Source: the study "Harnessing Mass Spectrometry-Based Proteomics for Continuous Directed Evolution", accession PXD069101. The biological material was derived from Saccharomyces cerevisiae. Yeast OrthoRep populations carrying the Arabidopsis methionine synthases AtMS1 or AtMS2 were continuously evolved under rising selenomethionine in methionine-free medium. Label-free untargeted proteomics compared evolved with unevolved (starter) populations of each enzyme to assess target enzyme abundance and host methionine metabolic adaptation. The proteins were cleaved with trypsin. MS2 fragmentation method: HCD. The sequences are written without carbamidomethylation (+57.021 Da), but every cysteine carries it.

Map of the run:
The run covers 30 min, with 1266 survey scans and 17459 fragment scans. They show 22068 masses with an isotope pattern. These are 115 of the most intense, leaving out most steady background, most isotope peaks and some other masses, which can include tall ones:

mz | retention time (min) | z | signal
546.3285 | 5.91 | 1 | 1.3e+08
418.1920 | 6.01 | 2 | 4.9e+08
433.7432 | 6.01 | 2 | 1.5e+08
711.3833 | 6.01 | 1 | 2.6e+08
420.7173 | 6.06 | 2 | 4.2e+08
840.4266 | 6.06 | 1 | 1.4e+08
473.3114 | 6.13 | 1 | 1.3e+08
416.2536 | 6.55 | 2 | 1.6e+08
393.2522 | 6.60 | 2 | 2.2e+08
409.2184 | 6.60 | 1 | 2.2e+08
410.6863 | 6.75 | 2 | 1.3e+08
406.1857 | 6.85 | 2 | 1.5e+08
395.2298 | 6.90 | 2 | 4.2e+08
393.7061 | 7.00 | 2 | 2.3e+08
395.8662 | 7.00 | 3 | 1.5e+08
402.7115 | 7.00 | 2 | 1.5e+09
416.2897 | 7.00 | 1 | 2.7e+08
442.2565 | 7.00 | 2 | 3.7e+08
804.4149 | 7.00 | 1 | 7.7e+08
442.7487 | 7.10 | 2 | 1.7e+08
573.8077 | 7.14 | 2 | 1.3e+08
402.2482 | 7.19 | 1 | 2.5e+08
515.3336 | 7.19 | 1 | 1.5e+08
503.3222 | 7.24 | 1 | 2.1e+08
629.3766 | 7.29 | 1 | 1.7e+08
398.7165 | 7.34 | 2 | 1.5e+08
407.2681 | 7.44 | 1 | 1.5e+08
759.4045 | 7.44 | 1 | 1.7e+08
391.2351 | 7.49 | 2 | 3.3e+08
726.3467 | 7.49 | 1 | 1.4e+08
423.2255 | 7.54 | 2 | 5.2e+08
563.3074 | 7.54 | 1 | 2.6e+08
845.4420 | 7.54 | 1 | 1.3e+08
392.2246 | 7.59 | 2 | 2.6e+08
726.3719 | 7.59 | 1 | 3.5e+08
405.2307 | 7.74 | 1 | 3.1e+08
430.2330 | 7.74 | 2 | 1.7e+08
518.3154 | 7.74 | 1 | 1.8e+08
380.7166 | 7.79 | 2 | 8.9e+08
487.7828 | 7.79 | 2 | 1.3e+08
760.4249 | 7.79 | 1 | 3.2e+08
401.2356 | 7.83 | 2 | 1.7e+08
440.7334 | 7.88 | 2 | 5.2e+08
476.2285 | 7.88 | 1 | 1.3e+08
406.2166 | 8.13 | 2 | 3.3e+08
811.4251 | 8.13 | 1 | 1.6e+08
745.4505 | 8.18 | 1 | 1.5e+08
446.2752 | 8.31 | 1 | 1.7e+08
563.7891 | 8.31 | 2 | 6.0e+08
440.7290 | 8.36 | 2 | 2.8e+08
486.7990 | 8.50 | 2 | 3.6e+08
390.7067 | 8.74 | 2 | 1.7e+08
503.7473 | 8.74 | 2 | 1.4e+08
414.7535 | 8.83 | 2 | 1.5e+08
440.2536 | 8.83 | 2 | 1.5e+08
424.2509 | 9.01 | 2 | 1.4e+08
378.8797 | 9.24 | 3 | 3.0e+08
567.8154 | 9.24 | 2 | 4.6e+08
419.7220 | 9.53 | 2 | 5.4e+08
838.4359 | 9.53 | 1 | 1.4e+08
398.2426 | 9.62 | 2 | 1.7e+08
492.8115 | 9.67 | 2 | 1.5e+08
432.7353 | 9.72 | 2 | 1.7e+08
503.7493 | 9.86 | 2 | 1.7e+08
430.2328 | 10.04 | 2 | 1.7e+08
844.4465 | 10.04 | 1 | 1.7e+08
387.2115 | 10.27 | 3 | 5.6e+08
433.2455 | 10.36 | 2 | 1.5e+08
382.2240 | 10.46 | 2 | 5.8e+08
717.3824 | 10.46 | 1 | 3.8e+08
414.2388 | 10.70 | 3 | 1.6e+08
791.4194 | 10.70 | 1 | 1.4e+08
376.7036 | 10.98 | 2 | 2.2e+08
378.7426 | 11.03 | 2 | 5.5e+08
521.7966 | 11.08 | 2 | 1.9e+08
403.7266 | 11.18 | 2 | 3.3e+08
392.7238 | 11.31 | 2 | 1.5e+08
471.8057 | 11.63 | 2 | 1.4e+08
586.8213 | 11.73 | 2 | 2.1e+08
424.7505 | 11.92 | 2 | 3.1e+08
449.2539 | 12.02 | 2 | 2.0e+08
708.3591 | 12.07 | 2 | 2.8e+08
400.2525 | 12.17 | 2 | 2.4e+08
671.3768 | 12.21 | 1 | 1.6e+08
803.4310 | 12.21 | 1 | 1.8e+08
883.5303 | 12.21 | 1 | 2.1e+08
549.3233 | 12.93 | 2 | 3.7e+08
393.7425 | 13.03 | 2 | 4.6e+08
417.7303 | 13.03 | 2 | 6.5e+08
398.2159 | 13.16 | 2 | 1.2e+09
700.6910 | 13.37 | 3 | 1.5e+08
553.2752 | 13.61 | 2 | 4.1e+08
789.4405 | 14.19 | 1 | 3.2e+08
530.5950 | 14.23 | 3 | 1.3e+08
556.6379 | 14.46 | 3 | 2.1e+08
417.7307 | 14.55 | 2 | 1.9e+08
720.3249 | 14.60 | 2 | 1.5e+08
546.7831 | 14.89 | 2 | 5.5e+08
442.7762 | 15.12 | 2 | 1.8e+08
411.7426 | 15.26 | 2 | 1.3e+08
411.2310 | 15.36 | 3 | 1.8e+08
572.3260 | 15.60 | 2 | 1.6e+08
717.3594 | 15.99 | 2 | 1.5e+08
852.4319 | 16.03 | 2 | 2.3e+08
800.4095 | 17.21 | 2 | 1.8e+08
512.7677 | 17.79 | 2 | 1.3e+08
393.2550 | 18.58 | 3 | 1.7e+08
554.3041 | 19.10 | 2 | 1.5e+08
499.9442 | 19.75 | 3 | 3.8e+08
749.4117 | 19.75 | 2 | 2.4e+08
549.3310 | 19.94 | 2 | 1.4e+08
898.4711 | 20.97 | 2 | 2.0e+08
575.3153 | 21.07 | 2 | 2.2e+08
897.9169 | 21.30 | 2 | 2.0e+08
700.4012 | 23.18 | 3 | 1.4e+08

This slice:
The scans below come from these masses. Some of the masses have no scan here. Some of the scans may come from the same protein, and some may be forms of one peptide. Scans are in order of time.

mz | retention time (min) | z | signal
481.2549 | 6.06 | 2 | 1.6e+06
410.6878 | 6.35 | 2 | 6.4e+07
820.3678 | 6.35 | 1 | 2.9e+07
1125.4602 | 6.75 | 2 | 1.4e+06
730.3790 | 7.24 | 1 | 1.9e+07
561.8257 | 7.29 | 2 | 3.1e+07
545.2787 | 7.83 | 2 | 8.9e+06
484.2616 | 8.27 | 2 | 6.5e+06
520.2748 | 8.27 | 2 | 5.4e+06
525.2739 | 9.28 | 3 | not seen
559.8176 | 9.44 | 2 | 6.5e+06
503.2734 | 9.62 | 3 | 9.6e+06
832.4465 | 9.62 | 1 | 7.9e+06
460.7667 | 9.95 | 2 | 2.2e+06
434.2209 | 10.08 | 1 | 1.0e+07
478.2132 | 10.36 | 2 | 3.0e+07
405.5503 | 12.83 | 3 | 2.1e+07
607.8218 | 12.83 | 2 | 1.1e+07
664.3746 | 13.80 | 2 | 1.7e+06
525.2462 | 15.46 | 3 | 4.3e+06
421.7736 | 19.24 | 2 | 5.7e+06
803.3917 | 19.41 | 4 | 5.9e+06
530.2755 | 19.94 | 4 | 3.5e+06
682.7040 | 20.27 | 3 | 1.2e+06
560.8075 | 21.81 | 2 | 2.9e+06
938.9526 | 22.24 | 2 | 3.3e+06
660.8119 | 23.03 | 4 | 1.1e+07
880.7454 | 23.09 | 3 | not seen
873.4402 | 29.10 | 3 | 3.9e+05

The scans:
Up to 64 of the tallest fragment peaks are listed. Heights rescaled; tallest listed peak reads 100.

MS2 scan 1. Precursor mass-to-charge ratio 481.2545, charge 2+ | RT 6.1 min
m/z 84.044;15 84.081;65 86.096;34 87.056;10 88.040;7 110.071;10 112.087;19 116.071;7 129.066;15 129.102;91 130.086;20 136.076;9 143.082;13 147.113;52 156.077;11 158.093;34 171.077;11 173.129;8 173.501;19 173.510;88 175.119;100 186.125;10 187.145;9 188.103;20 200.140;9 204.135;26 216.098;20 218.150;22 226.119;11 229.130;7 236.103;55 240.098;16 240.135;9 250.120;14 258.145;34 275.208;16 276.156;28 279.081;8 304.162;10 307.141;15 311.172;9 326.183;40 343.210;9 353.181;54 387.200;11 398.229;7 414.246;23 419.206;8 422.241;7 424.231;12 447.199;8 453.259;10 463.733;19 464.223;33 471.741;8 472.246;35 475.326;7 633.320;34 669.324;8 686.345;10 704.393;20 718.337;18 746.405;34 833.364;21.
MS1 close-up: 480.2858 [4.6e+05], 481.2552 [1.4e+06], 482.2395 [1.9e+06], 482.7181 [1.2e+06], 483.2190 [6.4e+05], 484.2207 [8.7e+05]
Explained peaks: y1 147.113; y2 276.156; y5 633.320; y6 746.405; y7^2 424.231; b2 216.098; b6 686.345; y1-H2O 129.102; y1-NH3 130.086; y2-H2O 258.145; b3-H2O 311.172; b6-NH3 669.324; a1 87.056; a2 188.103; parent-H2O^2 472.246; imm(E-H2O) 84.044; imm(K-NH3) 84.081; imm(L/I) 86.096; imm(D) 88.040
Ranking:
1) NTINKDEK (secure)

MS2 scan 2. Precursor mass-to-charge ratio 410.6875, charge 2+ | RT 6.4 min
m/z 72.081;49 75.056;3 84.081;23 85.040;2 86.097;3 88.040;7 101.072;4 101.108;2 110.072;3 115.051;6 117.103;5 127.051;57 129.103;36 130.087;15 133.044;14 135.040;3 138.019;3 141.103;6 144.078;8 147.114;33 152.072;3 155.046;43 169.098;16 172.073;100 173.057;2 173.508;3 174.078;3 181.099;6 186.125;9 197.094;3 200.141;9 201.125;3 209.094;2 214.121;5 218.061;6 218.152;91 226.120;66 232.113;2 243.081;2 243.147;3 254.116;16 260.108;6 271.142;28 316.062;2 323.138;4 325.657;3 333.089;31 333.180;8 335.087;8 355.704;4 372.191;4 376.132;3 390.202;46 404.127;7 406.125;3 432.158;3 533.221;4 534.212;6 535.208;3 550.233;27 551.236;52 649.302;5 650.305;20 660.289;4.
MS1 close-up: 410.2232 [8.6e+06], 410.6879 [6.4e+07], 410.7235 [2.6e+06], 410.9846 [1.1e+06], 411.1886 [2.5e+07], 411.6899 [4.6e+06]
Explained peaks: y1 147.114; y2 218.152; y3 333.180; y4 390.202; y5 550.233; y6 649.302; b2 172.073; b3 271.142; y1-H2O 129.103; y1-NH3 130.087; y2-H2O 200.141; y2-NH3 201.125; y4-H2O 372.191; b2-NH3 155.046; b3-NH3 254.116; a2 144.078; a3 243.147; int(GD) 173.057; int(NV-CO) 186.125; int(NV) 214.121; int(CG) 218.061; int(VC-CO) 232.113; int(VC) 260.108; int(CGD) 333.089; int(CGDA) 404.127; int(VCGD) 432.158; imm(V) 72.081; imm(K-NH3) 84.081; imm(D) 88.040; imm(K) 101.108; imm(C(cam)) 133.044
Ranking:
1) GNVCGDAK (secure)

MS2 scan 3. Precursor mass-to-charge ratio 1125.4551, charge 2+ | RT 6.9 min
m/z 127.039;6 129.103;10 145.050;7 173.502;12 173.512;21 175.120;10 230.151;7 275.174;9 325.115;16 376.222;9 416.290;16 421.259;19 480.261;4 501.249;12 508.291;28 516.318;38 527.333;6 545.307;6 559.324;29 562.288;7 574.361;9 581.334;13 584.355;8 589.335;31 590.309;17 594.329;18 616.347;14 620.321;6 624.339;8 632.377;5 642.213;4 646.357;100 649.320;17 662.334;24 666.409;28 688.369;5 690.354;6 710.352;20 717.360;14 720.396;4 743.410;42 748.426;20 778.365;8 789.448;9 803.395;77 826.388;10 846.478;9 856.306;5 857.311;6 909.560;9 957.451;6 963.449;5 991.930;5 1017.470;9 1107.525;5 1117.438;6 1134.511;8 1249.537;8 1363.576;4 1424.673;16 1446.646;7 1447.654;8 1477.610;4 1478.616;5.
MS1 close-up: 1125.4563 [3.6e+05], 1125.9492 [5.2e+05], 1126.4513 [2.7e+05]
Explained peaks: y2 275.174; y3 376.222; y5 562.288; y6 649.320; y7 778.365; y9 963.449; y11 1134.511; y12 1249.537; y13 1363.576; b6-NH3 642.213
Ranking:
1) NDSNNNNNNN[Deamidated]GNNAESGETKQ (probable)

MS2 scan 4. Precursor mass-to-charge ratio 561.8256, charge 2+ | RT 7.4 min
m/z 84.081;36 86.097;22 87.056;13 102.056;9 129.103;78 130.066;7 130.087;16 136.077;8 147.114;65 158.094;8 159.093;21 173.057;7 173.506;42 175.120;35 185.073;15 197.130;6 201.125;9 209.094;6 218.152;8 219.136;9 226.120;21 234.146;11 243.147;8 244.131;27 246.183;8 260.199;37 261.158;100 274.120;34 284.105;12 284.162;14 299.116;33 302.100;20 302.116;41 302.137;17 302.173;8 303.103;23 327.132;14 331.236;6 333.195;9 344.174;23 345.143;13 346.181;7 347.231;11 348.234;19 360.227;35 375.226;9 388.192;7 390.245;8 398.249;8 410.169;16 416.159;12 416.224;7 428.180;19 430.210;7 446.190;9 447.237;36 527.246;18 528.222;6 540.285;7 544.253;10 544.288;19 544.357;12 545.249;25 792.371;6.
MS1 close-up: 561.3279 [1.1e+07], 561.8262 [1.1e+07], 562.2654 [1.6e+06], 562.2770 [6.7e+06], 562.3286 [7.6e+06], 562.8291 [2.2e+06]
Explained peaks: no ion series assigned
Ranking: no reliable match

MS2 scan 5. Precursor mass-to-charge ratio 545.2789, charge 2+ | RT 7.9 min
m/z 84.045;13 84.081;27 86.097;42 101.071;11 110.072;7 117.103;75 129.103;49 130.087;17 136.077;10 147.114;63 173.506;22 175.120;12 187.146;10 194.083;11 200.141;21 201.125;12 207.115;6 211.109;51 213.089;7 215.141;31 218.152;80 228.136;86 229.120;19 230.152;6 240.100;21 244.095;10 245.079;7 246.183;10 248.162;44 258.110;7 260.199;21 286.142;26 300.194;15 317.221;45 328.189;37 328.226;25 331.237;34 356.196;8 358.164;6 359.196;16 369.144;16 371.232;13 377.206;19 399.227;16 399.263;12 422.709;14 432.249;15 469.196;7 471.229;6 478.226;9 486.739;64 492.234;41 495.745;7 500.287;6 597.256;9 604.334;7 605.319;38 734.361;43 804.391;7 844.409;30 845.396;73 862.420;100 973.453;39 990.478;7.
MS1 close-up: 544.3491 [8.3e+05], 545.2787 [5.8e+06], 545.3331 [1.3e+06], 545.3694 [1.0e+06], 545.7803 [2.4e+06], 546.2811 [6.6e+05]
Explained peaks: y1 147.114; y2 248.162; y3 377.206; y4 492.234; y5 605.319; y6 734.361; y7 862.420; y8 990.478; y8^2 495.745; b2 228.136; b3 356.196; y1-H2O 129.103; y1-NH3 130.087; y2-H2O 230.152; y3-H2O 359.196; y7-H2O 844.409; y7-NH3 845.396; y7-H2O^2 422.709; y8-NH3 973.453; y8-H2O^2 486.739; b2-NH3 211.109; a2 200.141; int(LD-CO) 201.125; int(LD) 229.120; int(QE-H2O) 240.100; int(DE) 245.079; int(QE) 258.110; int(ELD) 358.164; imm(E-H2O) 84.045; imm(K-NH3) 84.081; imm(L/I) 86.097; imm(Q) 101.071
Ranking:
1) VQQELDETK (secure)

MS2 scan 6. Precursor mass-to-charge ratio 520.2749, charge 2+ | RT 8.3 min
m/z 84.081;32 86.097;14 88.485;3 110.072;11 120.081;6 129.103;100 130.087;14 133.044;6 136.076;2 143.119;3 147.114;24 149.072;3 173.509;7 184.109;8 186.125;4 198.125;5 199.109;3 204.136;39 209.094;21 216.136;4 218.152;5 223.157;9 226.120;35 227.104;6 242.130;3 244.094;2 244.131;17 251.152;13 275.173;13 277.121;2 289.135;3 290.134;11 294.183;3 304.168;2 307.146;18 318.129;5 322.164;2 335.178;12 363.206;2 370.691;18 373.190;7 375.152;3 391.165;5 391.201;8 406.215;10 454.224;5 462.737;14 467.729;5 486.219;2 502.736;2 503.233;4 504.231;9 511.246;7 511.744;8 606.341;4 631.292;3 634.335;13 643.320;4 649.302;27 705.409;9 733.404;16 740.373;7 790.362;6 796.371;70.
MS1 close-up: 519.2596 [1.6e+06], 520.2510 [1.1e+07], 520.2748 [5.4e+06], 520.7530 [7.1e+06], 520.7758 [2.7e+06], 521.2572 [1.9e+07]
Explained peaks: y1 147.114; y2 307.146; y3 406.215; b5 634.335; b6 733.404; y1-H2O 129.103; y1-NH3 130.087; y2-H2O 289.135; a5 606.341; a6 705.409; imm(K-NH3) 84.081; imm(L/I) 86.097; imm(C(cam)) 133.044; imm(Y) 136.076
Ranking:
1) RYSNLVCK (outside chance)

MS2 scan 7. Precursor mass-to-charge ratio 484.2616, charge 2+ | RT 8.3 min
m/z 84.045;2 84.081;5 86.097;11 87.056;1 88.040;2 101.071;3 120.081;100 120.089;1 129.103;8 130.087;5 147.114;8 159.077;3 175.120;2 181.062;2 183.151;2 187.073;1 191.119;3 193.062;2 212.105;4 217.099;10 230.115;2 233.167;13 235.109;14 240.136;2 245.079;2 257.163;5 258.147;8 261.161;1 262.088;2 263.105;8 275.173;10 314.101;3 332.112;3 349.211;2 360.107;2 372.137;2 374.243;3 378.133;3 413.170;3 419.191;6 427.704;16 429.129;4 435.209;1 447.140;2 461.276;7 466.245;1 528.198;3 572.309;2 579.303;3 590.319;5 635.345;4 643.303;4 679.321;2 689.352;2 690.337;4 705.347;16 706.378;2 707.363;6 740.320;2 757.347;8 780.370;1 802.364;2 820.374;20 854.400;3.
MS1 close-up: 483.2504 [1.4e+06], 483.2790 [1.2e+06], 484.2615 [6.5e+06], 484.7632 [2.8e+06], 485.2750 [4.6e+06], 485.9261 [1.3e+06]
Explained peaks: y1 147.114; y3 349.211; y5 579.303; y6 707.363; b2 261.161; y1-H2O 129.103; y1-NH3 130.087; y6-H2O 689.352; y6-NH3 690.337; a2 233.167; int(QT-H2O) 212.105; int(QT) 230.115; imm(E-H2O) 84.045; imm(K-NH3) 84.081; imm(L/I) 86.097; imm(Q) 101.071; imm(F) 120.081
Ranking:
1) FIQTETTK (secure)

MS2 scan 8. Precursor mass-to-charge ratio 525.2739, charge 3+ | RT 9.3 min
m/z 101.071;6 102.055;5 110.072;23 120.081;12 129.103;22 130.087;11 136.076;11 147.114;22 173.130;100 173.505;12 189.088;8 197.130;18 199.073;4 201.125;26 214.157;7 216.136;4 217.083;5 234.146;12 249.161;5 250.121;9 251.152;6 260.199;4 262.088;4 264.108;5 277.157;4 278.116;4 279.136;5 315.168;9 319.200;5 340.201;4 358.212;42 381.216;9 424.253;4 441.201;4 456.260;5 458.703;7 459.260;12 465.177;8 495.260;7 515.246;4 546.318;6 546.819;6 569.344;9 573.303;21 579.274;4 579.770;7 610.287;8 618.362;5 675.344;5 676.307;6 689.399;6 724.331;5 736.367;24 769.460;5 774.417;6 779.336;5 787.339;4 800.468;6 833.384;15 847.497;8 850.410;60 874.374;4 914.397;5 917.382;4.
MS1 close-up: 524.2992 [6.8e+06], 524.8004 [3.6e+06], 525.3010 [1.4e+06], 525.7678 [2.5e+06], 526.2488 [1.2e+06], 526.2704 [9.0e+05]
Explained peaks: y1 147.114; y3 319.200; y4 456.260; y5 569.344; y7 769.460; y10^2 546.318; b2 217.083; y1-H2O 129.103; y1-NH3 130.087; y2-NH3 201.125; b2-H2O 199.073; b4-H2O 465.177; b7-H2O 787.339; b8-H2O 874.374; a1 102.055; a2 189.088; imm(Q) 101.071; imm(H) 110.072; y10^2 13C 546.819
Ranking:
1) ESEHPPQSILHTAK (secure)

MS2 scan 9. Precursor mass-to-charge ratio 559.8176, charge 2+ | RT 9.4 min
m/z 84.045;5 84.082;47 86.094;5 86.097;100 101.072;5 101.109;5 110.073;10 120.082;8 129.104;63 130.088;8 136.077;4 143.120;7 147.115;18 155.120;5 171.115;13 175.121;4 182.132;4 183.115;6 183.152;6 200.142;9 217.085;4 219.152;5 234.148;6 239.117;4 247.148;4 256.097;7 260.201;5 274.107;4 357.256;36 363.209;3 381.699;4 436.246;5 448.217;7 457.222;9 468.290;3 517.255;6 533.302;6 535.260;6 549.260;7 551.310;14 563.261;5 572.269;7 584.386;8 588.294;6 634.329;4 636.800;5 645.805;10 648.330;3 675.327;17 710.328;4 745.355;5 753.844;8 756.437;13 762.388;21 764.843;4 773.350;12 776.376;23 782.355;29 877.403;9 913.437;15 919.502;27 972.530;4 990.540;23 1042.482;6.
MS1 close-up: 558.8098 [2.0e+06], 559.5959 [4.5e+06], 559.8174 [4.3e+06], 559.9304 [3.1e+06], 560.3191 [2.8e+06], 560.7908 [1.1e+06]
Explained peaks: y1 147.115; y2 260.201; y3 357.256; y5 584.386; y7 756.437; y8 919.502; y9 990.540; b2 200.142; b3 363.209; b5 535.260; b6 634.329; b7 762.388; b7^2 381.699; b9 972.530; y1-H2O 129.104; y1-NH3 130.088; y4-NH3 468.290; b2-H2O 182.132; b2-NH3 183.115; a1 101.109; parent-NH3^2 551.310; imm(Q-NH3) 84.045; imm(K-NH3) 84.082; imm(L/I) 86.097; imm(Q) 101.072; imm(Y) 136.077
Ranking:
1) KAYGDVQPLK (secure)

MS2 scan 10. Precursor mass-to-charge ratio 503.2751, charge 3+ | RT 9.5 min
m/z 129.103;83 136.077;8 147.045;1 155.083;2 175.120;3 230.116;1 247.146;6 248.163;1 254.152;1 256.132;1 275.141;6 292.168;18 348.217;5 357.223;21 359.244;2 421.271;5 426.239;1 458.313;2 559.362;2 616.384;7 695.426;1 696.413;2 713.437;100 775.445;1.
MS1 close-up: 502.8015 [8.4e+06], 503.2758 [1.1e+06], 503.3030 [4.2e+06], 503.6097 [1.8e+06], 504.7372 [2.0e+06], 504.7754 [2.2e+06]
Explained peaks: y1-H2O 129.103; imm(Y) 136.077
Ranking:
1) EKYDAIVKPTTDK (uncertain)

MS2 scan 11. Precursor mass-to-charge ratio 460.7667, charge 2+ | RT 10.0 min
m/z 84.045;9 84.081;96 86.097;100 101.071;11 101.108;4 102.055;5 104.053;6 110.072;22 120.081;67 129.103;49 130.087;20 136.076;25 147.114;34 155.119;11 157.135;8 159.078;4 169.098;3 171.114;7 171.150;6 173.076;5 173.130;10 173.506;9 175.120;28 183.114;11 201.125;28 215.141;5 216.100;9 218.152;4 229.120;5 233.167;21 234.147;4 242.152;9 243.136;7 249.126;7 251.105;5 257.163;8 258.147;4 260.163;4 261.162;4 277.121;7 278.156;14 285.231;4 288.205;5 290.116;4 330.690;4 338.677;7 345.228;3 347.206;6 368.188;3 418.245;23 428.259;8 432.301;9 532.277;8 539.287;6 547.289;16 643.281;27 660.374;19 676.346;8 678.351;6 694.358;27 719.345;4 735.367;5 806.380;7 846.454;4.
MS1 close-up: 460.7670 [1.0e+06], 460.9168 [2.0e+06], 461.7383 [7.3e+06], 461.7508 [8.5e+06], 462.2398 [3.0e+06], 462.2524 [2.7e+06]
Explained peaks: y1 175.120; y2 288.205; y4 532.277; y5 660.374; y5^2 330.690; b2 261.162; a2 233.167; imm(E-H2O) 84.045; imm(K-NH3) 84.081; imm(L/I) 86.097; imm(K) 101.108; imm(E) 102.055; imm(F) 120.081
Ranking:
1) FIKDELR (probable)
Likely interfering peptide: EVFEAATR [z=2] - b2 229.120; y3 347.206; y4 418.245; y5 547.289; y6 694.358

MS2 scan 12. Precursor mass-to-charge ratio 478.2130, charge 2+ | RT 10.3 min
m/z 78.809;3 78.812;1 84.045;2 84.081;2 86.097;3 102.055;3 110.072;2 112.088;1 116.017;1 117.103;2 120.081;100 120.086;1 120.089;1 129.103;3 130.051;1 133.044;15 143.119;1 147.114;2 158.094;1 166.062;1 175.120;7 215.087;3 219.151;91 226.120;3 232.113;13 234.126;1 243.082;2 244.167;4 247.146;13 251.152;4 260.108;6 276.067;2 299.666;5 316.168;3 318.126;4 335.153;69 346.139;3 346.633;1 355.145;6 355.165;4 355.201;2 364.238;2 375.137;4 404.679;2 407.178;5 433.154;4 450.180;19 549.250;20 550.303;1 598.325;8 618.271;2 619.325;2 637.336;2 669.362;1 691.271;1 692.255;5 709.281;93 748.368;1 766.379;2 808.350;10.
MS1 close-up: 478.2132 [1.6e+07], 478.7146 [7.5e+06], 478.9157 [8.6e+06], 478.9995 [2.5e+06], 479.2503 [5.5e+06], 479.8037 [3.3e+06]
Explained peaks: y1 175.120; y2 335.153; y3 450.180; y4 549.250; y5 709.281; y5^2 355.145; y6 808.350; y6^2 404.679; b2 247.146; b3 407.178; y1-NH3 158.094; y2-NH3 318.126; y3-NH3 433.154; y5-H2O 691.271; y5-NH3 692.255; y5-H2O^2 346.139; y5-NH3^2 346.633; a2 219.151; int(VC-CO) 232.113; int(VC) 260.108; int(DC) 276.067; int(CVD) 375.137; imm(R-NH3) 112.088; imm(F) 120.081; imm(C(cam)) 133.044
Ranking:
1) FVCVDCR (secure)

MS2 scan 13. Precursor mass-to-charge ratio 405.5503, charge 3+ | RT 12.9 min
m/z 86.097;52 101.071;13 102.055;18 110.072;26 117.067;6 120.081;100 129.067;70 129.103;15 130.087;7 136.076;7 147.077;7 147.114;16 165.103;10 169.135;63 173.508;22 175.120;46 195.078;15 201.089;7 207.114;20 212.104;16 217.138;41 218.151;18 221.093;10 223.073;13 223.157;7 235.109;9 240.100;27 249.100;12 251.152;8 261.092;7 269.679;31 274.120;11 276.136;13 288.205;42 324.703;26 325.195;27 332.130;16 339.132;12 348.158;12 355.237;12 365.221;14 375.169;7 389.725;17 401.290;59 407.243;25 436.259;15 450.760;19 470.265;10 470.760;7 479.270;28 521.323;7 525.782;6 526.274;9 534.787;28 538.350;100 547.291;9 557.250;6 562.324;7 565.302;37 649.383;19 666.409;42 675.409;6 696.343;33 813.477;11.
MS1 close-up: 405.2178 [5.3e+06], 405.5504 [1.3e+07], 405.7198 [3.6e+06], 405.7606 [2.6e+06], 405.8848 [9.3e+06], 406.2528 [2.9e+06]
Explained peaks: y1 175.120; y2 288.205; y3 401.290; y4 538.350; y4^2 269.679; y5 666.409; y6 813.477; y6^2 407.243; y7^2 450.760; y8^2 479.270; y4-NH3 521.323; y5-NH3 649.383; y5-NH3^2 325.195; y8-H2O^2 470.265; y8-NH3^2 470.760; y9-NH3^2 534.787; b2-H2O 240.100; a1 102.055; int(SF-CO) 207.114; int(HI-CO) 223.157; int(SF) 235.109; int(HI) 251.152; int(FQ) 276.136; imm(L/I) 86.097; imm(Q) 101.071; imm(H) 110.072; imm(F) 120.081
Ranking:
1) EQGSFQHILR (secure)

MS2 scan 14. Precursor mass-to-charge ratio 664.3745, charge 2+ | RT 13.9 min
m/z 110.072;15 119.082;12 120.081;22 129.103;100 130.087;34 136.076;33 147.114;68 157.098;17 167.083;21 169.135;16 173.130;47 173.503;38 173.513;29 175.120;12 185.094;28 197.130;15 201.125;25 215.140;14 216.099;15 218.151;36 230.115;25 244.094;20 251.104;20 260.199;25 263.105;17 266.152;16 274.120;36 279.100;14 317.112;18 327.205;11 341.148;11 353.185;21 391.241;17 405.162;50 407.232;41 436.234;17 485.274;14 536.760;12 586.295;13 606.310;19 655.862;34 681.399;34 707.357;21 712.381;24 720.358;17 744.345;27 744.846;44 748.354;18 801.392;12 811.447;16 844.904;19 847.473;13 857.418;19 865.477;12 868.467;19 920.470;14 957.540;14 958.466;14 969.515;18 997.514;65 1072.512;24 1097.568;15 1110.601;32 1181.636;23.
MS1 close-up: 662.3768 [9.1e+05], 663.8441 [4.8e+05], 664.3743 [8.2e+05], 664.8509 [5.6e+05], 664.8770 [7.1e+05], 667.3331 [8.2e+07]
Explained peaks: y1 147.114; y2 218.151; y9 957.540; b6 712.381; b7 811.447; b8 868.467; b9 997.514; b10 1110.601; b11 1181.636; y1-H2O 129.103; y1-NH3 130.087; y2-NH3 201.125; a9 969.515; parent-NH3^2 655.862
Ranking:
1) RVDLNNVGEIAK (secure)

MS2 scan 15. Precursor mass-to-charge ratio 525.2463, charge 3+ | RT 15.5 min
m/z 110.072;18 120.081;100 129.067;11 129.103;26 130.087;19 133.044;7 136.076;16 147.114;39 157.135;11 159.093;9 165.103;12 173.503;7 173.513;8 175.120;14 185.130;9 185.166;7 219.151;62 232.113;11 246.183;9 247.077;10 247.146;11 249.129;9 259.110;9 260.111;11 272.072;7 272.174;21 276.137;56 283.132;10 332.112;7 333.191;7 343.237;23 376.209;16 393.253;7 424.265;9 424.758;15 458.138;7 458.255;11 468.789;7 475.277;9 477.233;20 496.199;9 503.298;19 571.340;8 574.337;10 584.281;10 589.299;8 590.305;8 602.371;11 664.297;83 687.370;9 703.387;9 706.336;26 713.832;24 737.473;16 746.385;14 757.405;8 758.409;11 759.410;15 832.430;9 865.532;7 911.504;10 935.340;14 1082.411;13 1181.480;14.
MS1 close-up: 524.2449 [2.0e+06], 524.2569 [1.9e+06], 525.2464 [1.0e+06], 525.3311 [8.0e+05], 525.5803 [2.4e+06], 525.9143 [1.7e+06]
Compared with scan 12, the neutral mass is about 618.31 Da heavier. The peaks in common include scan 12's b2. Moved by the same mass, divided by the ion's charge: that scan's y5^2 to 664.297 (y10^2 here), y6^2 to 713.832 (y11^2 here).
Explained peaks: y1 147.114; y2 246.183; y3 393.253; y7^2 477.233; y9^2 584.281; y10^2 664.297; y11^2 713.832; b2 247.146; b9 1181.480; y1-H2O 129.103; y1-NH3 130.087; a2 219.151; imm(F) 120.081; imm(C(cam)) 133.044
Ranking:
1) FVCVDCREDFVK (secure)

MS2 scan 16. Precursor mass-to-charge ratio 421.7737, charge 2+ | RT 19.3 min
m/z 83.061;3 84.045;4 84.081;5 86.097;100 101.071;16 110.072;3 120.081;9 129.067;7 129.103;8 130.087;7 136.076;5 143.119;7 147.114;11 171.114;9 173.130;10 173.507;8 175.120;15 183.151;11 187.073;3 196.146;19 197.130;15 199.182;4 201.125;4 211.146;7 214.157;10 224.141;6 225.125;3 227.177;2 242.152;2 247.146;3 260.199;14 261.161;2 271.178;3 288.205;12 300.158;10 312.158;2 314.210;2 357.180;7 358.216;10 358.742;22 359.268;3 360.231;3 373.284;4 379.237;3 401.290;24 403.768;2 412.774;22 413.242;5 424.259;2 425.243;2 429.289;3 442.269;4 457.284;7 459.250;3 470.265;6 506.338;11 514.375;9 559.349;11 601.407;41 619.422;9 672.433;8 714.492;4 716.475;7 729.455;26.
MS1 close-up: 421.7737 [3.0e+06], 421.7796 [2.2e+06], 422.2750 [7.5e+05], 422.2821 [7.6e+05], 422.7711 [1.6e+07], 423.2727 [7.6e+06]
Explained peaks: y1 147.114; y2 260.199; y3 373.284; y5 559.349; y6 672.433; y7 729.455; b2 171.114; b5 470.265; y1-H2O 129.103; y1-NH3 130.087; a2 143.119; a5 442.269; int(LGE) 300.158; int(GLGE) 357.180; int(LGEI) 413.242; imm(E-H2O) 84.045; imm(K-NH3) 84.081; imm(L/I) 86.097
Ranking:
1) LGLGEIIK (secure)

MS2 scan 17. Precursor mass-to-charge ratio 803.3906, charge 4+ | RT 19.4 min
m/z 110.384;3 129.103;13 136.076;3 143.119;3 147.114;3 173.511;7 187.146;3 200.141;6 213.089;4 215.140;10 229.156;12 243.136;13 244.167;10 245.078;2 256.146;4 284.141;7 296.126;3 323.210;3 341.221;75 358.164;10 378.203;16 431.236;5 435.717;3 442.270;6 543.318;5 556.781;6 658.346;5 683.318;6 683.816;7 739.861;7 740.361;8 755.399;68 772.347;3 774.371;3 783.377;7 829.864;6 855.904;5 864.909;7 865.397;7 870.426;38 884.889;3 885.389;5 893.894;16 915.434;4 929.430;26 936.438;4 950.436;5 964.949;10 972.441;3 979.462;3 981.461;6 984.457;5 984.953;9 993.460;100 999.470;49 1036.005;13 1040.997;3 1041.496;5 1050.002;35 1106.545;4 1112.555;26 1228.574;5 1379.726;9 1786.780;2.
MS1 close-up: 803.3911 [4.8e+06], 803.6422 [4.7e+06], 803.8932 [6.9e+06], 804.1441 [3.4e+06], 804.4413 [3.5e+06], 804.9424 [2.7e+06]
Explained peaks: y1 147.114; y2 244.167; y3 341.221; y4 442.270; y5 543.318; y6 658.346; y7 755.399; y7^2 378.203; y8 870.426; y8^2 435.717; y9 999.470; y10 1112.555; y10^2 556.781; b2 200.141; b8 915.434; b11 1228.574; b12^2 683.318; b13^2 739.861; b14^2 783.377; b15^2 864.909; b16^2 929.430; b17^2 964.949; b18^2 993.460; b19^2 1050.002; b20^2 1106.545; y1-H2O 129.103; y3-H2O 323.210; y9-H2O 981.461; b14-H2O^2 774.371; b15-H2O^2 855.904; b18-H2O^2 984.457; b18-NH3^2 984.953; b19-H2O^2 1040.997; b19-NH3^2 1041.496; int(DP) 213.089; int(LE-CO) 215.140; int(LE) 243.136; int(DE) 245.078; int(PW-CO) 256.146; int(PW) 284.141; int(LED) 358.164; imm(Y) 136.076; b12^2 13C 683.816; b13^2 13C 740.361
Ranking:
1) AKPWSTDENQAHISYEAGILEDPDTTPPK (secure)

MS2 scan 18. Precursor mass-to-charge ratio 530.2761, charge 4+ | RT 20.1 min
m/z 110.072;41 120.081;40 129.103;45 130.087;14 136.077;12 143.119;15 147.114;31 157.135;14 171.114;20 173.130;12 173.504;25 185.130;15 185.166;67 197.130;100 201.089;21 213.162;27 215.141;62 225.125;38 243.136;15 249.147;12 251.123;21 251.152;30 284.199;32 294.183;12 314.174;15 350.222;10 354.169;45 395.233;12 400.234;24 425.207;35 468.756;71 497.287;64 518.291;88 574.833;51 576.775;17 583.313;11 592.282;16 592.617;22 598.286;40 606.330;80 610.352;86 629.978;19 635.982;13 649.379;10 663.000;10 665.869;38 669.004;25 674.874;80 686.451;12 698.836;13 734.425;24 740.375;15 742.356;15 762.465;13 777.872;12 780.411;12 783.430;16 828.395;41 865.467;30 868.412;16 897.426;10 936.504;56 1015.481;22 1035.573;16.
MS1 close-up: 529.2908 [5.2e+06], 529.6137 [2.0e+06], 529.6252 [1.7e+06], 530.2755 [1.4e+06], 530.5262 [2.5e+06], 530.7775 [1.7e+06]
Explained peaks: y1 147.114; y7 868.412; y8 1015.481; y9^2 576.775; y11^2 698.836; y12^2 742.356; y13^2 777.872; y14^2 828.395; y15^3 598.286; y16^3 635.982; y17^3 669.004; b2 213.162; y1-H2O 129.103; y1-NH3 130.087; a2 185.166; int(VLH) 350.222; imm(H) 110.072; imm(F) 120.081
Ranking:
1) IVLHTASPFHFETTNFEK (secure)

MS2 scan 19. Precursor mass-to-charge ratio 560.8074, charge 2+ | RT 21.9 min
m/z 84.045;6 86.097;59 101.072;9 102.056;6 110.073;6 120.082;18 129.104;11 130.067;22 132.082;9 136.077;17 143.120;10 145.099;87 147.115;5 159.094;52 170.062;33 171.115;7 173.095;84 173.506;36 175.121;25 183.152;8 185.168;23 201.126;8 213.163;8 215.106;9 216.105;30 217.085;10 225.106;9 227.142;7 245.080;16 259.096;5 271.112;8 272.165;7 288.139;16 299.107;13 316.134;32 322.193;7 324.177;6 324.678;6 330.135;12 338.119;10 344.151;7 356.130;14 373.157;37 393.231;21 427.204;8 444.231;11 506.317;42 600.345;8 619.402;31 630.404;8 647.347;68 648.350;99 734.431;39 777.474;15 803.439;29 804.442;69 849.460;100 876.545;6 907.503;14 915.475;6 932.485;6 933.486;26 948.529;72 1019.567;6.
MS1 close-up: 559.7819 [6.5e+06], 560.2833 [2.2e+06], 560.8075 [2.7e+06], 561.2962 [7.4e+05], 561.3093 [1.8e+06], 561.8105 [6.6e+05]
Explained peaks: y1 175.121; y2 322.193; y3 393.231; y4 506.317; y5 619.402; y6 734.431; y7 849.460; y8 948.529; y9 1019.567; b2 173.095; b3 272.165; a2 145.099; int(AV-CO) 143.120; int(AV) 171.115; int(VD) 215.106; int(VDD) 330.135; int(DDI) 344.151; imm(L/I) 86.097; imm(F) 120.082
Ranking:
1) TAVDDIIAFR (secure)
Likely interfering peptide: WEGVPIMMR [z=2] - b2 316.134; b3 373.157; y5 647.347; y7 803.439; y8 932.485

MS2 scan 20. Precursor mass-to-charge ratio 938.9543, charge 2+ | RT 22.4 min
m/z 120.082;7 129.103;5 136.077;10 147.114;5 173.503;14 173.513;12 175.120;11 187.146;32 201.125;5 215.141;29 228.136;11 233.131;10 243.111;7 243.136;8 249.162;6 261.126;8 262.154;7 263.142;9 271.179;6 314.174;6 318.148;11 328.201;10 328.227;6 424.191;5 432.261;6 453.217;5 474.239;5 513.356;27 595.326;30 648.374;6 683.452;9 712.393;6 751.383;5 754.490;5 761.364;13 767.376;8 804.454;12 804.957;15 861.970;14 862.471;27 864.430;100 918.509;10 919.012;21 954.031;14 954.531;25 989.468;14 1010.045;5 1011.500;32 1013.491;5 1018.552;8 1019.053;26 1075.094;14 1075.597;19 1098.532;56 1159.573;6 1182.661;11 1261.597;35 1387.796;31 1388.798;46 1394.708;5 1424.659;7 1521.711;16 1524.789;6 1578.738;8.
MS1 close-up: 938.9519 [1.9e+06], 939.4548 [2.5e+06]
Explained peaks: y1 175.120; y2 262.154; y4 432.261; y5 595.326; y7 767.376; y8 864.430; y9 1011.500; y10 1098.532; y11 1261.597; y12 1424.659; y13 1521.711; y13^2 761.364; y14 1578.738; b3 228.136; b10 1013.491; int(GGAG) 243.111; int(GPY) 318.148; int(PYY) 424.191; imm(F) 120.082; imm(Y) 136.077
Ranking:
1) LGGAGPYYSFPGDYGISR (secure)

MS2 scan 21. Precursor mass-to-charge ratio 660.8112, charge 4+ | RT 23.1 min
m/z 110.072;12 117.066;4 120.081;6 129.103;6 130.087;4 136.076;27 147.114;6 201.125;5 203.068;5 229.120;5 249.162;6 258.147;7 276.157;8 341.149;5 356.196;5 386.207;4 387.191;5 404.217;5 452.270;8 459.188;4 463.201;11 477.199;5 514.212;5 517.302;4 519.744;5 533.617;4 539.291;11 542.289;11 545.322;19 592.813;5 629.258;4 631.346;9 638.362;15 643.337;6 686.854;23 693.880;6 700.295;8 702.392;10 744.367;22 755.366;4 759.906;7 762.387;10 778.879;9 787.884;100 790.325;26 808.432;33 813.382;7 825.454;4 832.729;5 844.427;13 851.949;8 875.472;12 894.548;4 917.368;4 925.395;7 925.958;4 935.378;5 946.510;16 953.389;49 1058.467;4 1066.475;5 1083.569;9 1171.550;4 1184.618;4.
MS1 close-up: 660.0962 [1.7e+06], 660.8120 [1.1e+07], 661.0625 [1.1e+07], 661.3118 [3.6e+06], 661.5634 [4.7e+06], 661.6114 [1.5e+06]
Explained peaks: y1 147.114; y2 276.157; y3 404.217; y4 517.302; y5 631.346; y6 762.387; y7 875.472; y8 946.510; y9 1083.569; y9^2 542.289; y10 1184.618; y10^2 592.813; y11^2 643.337; y12^2 686.854; y13^2 744.367; y14^2 787.884; y15^2 844.427; y16^2 925.958; y19^3 755.366; y21^3 832.729; b5 514.212; b7 790.325; b8 953.389; b8^2 477.199; b9 1066.475; y1-H2O 129.103; y1-NH3 130.087; y2-H2O 258.147; y3-H2O 386.207; y3-NH3 387.191; y14-H2O^2 778.879; b8-H2O 935.378; a2 117.066; a8 925.395; int(IS) 201.125; int(SD) 203.068; int(NLQ) 356.196; imm(H) 110.072; imm(F) 120.081; imm(Y) 136.076
Ranking:
1) GSTMHFEYISDSTTHALMNLQEK (secure)

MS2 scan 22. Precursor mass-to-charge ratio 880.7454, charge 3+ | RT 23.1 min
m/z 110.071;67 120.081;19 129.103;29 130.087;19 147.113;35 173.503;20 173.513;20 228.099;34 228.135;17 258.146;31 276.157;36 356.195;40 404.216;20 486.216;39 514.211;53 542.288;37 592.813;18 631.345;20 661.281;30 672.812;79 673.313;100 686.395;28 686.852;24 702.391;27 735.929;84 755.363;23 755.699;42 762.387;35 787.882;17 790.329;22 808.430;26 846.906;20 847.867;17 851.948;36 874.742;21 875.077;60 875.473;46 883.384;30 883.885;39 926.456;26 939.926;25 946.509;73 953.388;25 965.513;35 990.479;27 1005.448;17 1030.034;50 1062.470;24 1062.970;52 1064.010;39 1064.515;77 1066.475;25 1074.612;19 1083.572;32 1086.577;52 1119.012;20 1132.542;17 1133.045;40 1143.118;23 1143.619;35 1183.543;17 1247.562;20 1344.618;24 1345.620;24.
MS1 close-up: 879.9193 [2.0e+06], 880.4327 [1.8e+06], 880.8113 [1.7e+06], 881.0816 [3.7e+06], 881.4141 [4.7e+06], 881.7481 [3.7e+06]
The same neutral mass as scan 21, in a different charge state and at about the same time. Shared peaks include that scan's y6, y7, y8, y9, y9^2, y10^2, y12^2 and y14^2.
Explained peaks: y1 147.113; y2 276.157; y3 404.216; y5 631.345; y6 762.387; y7 875.473; y8 946.509; y9 1083.572; y9^2 542.288; y10^2 592.813; y12^2 686.852; y14^2 787.882; y17^2 990.479; y18^2 1064.010; y19^2 1132.542; b5 514.211; b6 661.281; b7 790.329; b8 953.388; b9 1066.475; b15^2 847.867; b16^2 883.384; b17^2 939.926; b18^2 1005.448; b19^2 1062.470; b20^2 1119.012; b22^2 1247.562; y1-H2O 129.103; y1-NH3 130.087; y2-H2O 258.146; b3-H2O 228.099; a5 486.216; parent-H2O^3 874.742; parent-NH3^3 875.077; int(NL) 228.135; int(NLQ) 356.195; imm(H) 110.071; imm(F) 120.081; b16^2 13C 883.885; b19^2 13C 1062.970; y18^2 13C 1064.515; y19^2 13C 1133.045
Ranking:
1) GSTMHFEYISDSTTHALMNLQEK (secure)

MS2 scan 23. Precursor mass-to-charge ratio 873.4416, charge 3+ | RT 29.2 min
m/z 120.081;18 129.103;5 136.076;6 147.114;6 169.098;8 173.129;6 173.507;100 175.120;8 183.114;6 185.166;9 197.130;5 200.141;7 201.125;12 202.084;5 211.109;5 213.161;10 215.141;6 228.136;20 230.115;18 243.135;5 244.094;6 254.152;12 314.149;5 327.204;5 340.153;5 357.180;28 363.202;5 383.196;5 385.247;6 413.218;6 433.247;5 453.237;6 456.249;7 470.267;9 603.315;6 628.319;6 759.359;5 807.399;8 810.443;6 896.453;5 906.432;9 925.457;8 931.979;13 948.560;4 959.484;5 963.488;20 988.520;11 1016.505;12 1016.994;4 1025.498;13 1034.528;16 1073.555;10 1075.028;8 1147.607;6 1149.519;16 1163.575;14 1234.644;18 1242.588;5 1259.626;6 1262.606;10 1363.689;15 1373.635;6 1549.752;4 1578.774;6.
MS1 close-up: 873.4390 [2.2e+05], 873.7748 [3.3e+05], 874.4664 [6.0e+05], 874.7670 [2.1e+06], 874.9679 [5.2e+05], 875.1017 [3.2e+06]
Explained peaks: y1 175.120; y3 363.202; y5 628.319; y6 759.359; y7 906.432; y9 1149.519; y10 1262.606; y13 1549.752; y18^2 1025.498; y19^2 1075.028; b2 228.136; b3 357.180; b4 470.267; b2-NH3 211.109; b3-NH3 340.153; b4-NH3 453.237; b21-NH3^2 1163.575; a2 200.141; int(LVN) 327.204; int(NELV) 456.249; imm(F) 120.081
Ranking:
1) LNELVNSALDSTVINEFMQHSTR (secure)
Likely interfering peptide: AGANVIVAGTSVFTAADPHDVISFMK [z=3] - y1 147.114; b4 314.149; b5 413.218; y9 1073.555; y11 1259.626; y14 1578.774

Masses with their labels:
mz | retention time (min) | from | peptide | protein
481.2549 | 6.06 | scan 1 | NTINKDEK | TOM70
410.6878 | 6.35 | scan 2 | GNVCGDAK | TEF1
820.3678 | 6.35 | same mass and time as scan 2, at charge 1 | GNVCGDAK | TEF1
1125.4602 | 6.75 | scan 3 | NDSNNNNNNN[Deamidated]GNNAESGETKQ | SSC1
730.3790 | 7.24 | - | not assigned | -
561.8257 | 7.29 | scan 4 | not assigned | -
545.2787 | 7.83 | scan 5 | VQQELDETK | YKT6
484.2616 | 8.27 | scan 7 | FIQTETTK | APA1
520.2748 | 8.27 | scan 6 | RYSNLVCK (only a guess) | RPS18A, if the peptide is right
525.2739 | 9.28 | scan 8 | ESEHPPQSILHTAK | DST1
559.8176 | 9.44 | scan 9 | KAYGDVQPLK | SAH1
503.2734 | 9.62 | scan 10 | EKYDAIVKPTTDK (uncertain) | PET10, if the peptide is right
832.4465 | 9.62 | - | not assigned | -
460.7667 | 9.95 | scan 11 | FIKDELR | RPT6
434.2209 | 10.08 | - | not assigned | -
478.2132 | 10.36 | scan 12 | FVCVDCR | ARG1
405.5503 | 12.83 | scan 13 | EQGSFQHILR | RPS18A
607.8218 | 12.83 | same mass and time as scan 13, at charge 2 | EQGSFQHILR | RPS18A
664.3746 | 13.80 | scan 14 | RVDLNNVGEIAK | NTH1
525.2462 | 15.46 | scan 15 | FVCVDCREDFVK | ARG1
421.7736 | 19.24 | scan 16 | LGLGEIIK | GPD2
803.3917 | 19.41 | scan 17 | AKPWSTDENQAHISYEAGILEDPDTTPPK | ARG1
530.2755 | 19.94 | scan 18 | IVLHTASPFHFETTNFEK | ARI1
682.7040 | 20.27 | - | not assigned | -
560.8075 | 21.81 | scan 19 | TAVDDIIAFR | YBR056W
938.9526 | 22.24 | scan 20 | LGGAGPYYSFPGDYGISR | PHO5
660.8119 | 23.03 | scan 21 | GSTMHFEYISDSTTHALMNLQEK | RIB4
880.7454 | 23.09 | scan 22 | GSTMHFEYISDSTTHALMNLQEK | RIB4
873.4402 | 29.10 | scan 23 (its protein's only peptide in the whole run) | LNELVNSALDSTVINEFMQHSTR | GCD1 (rests on one peptide)

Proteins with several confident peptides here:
- Scans 12, 15 and 17: 3 peptides of Argininosuccinate synthase (ARG1, P22768). These scans cover residues 58-69 and 175-203 of its 420 residues.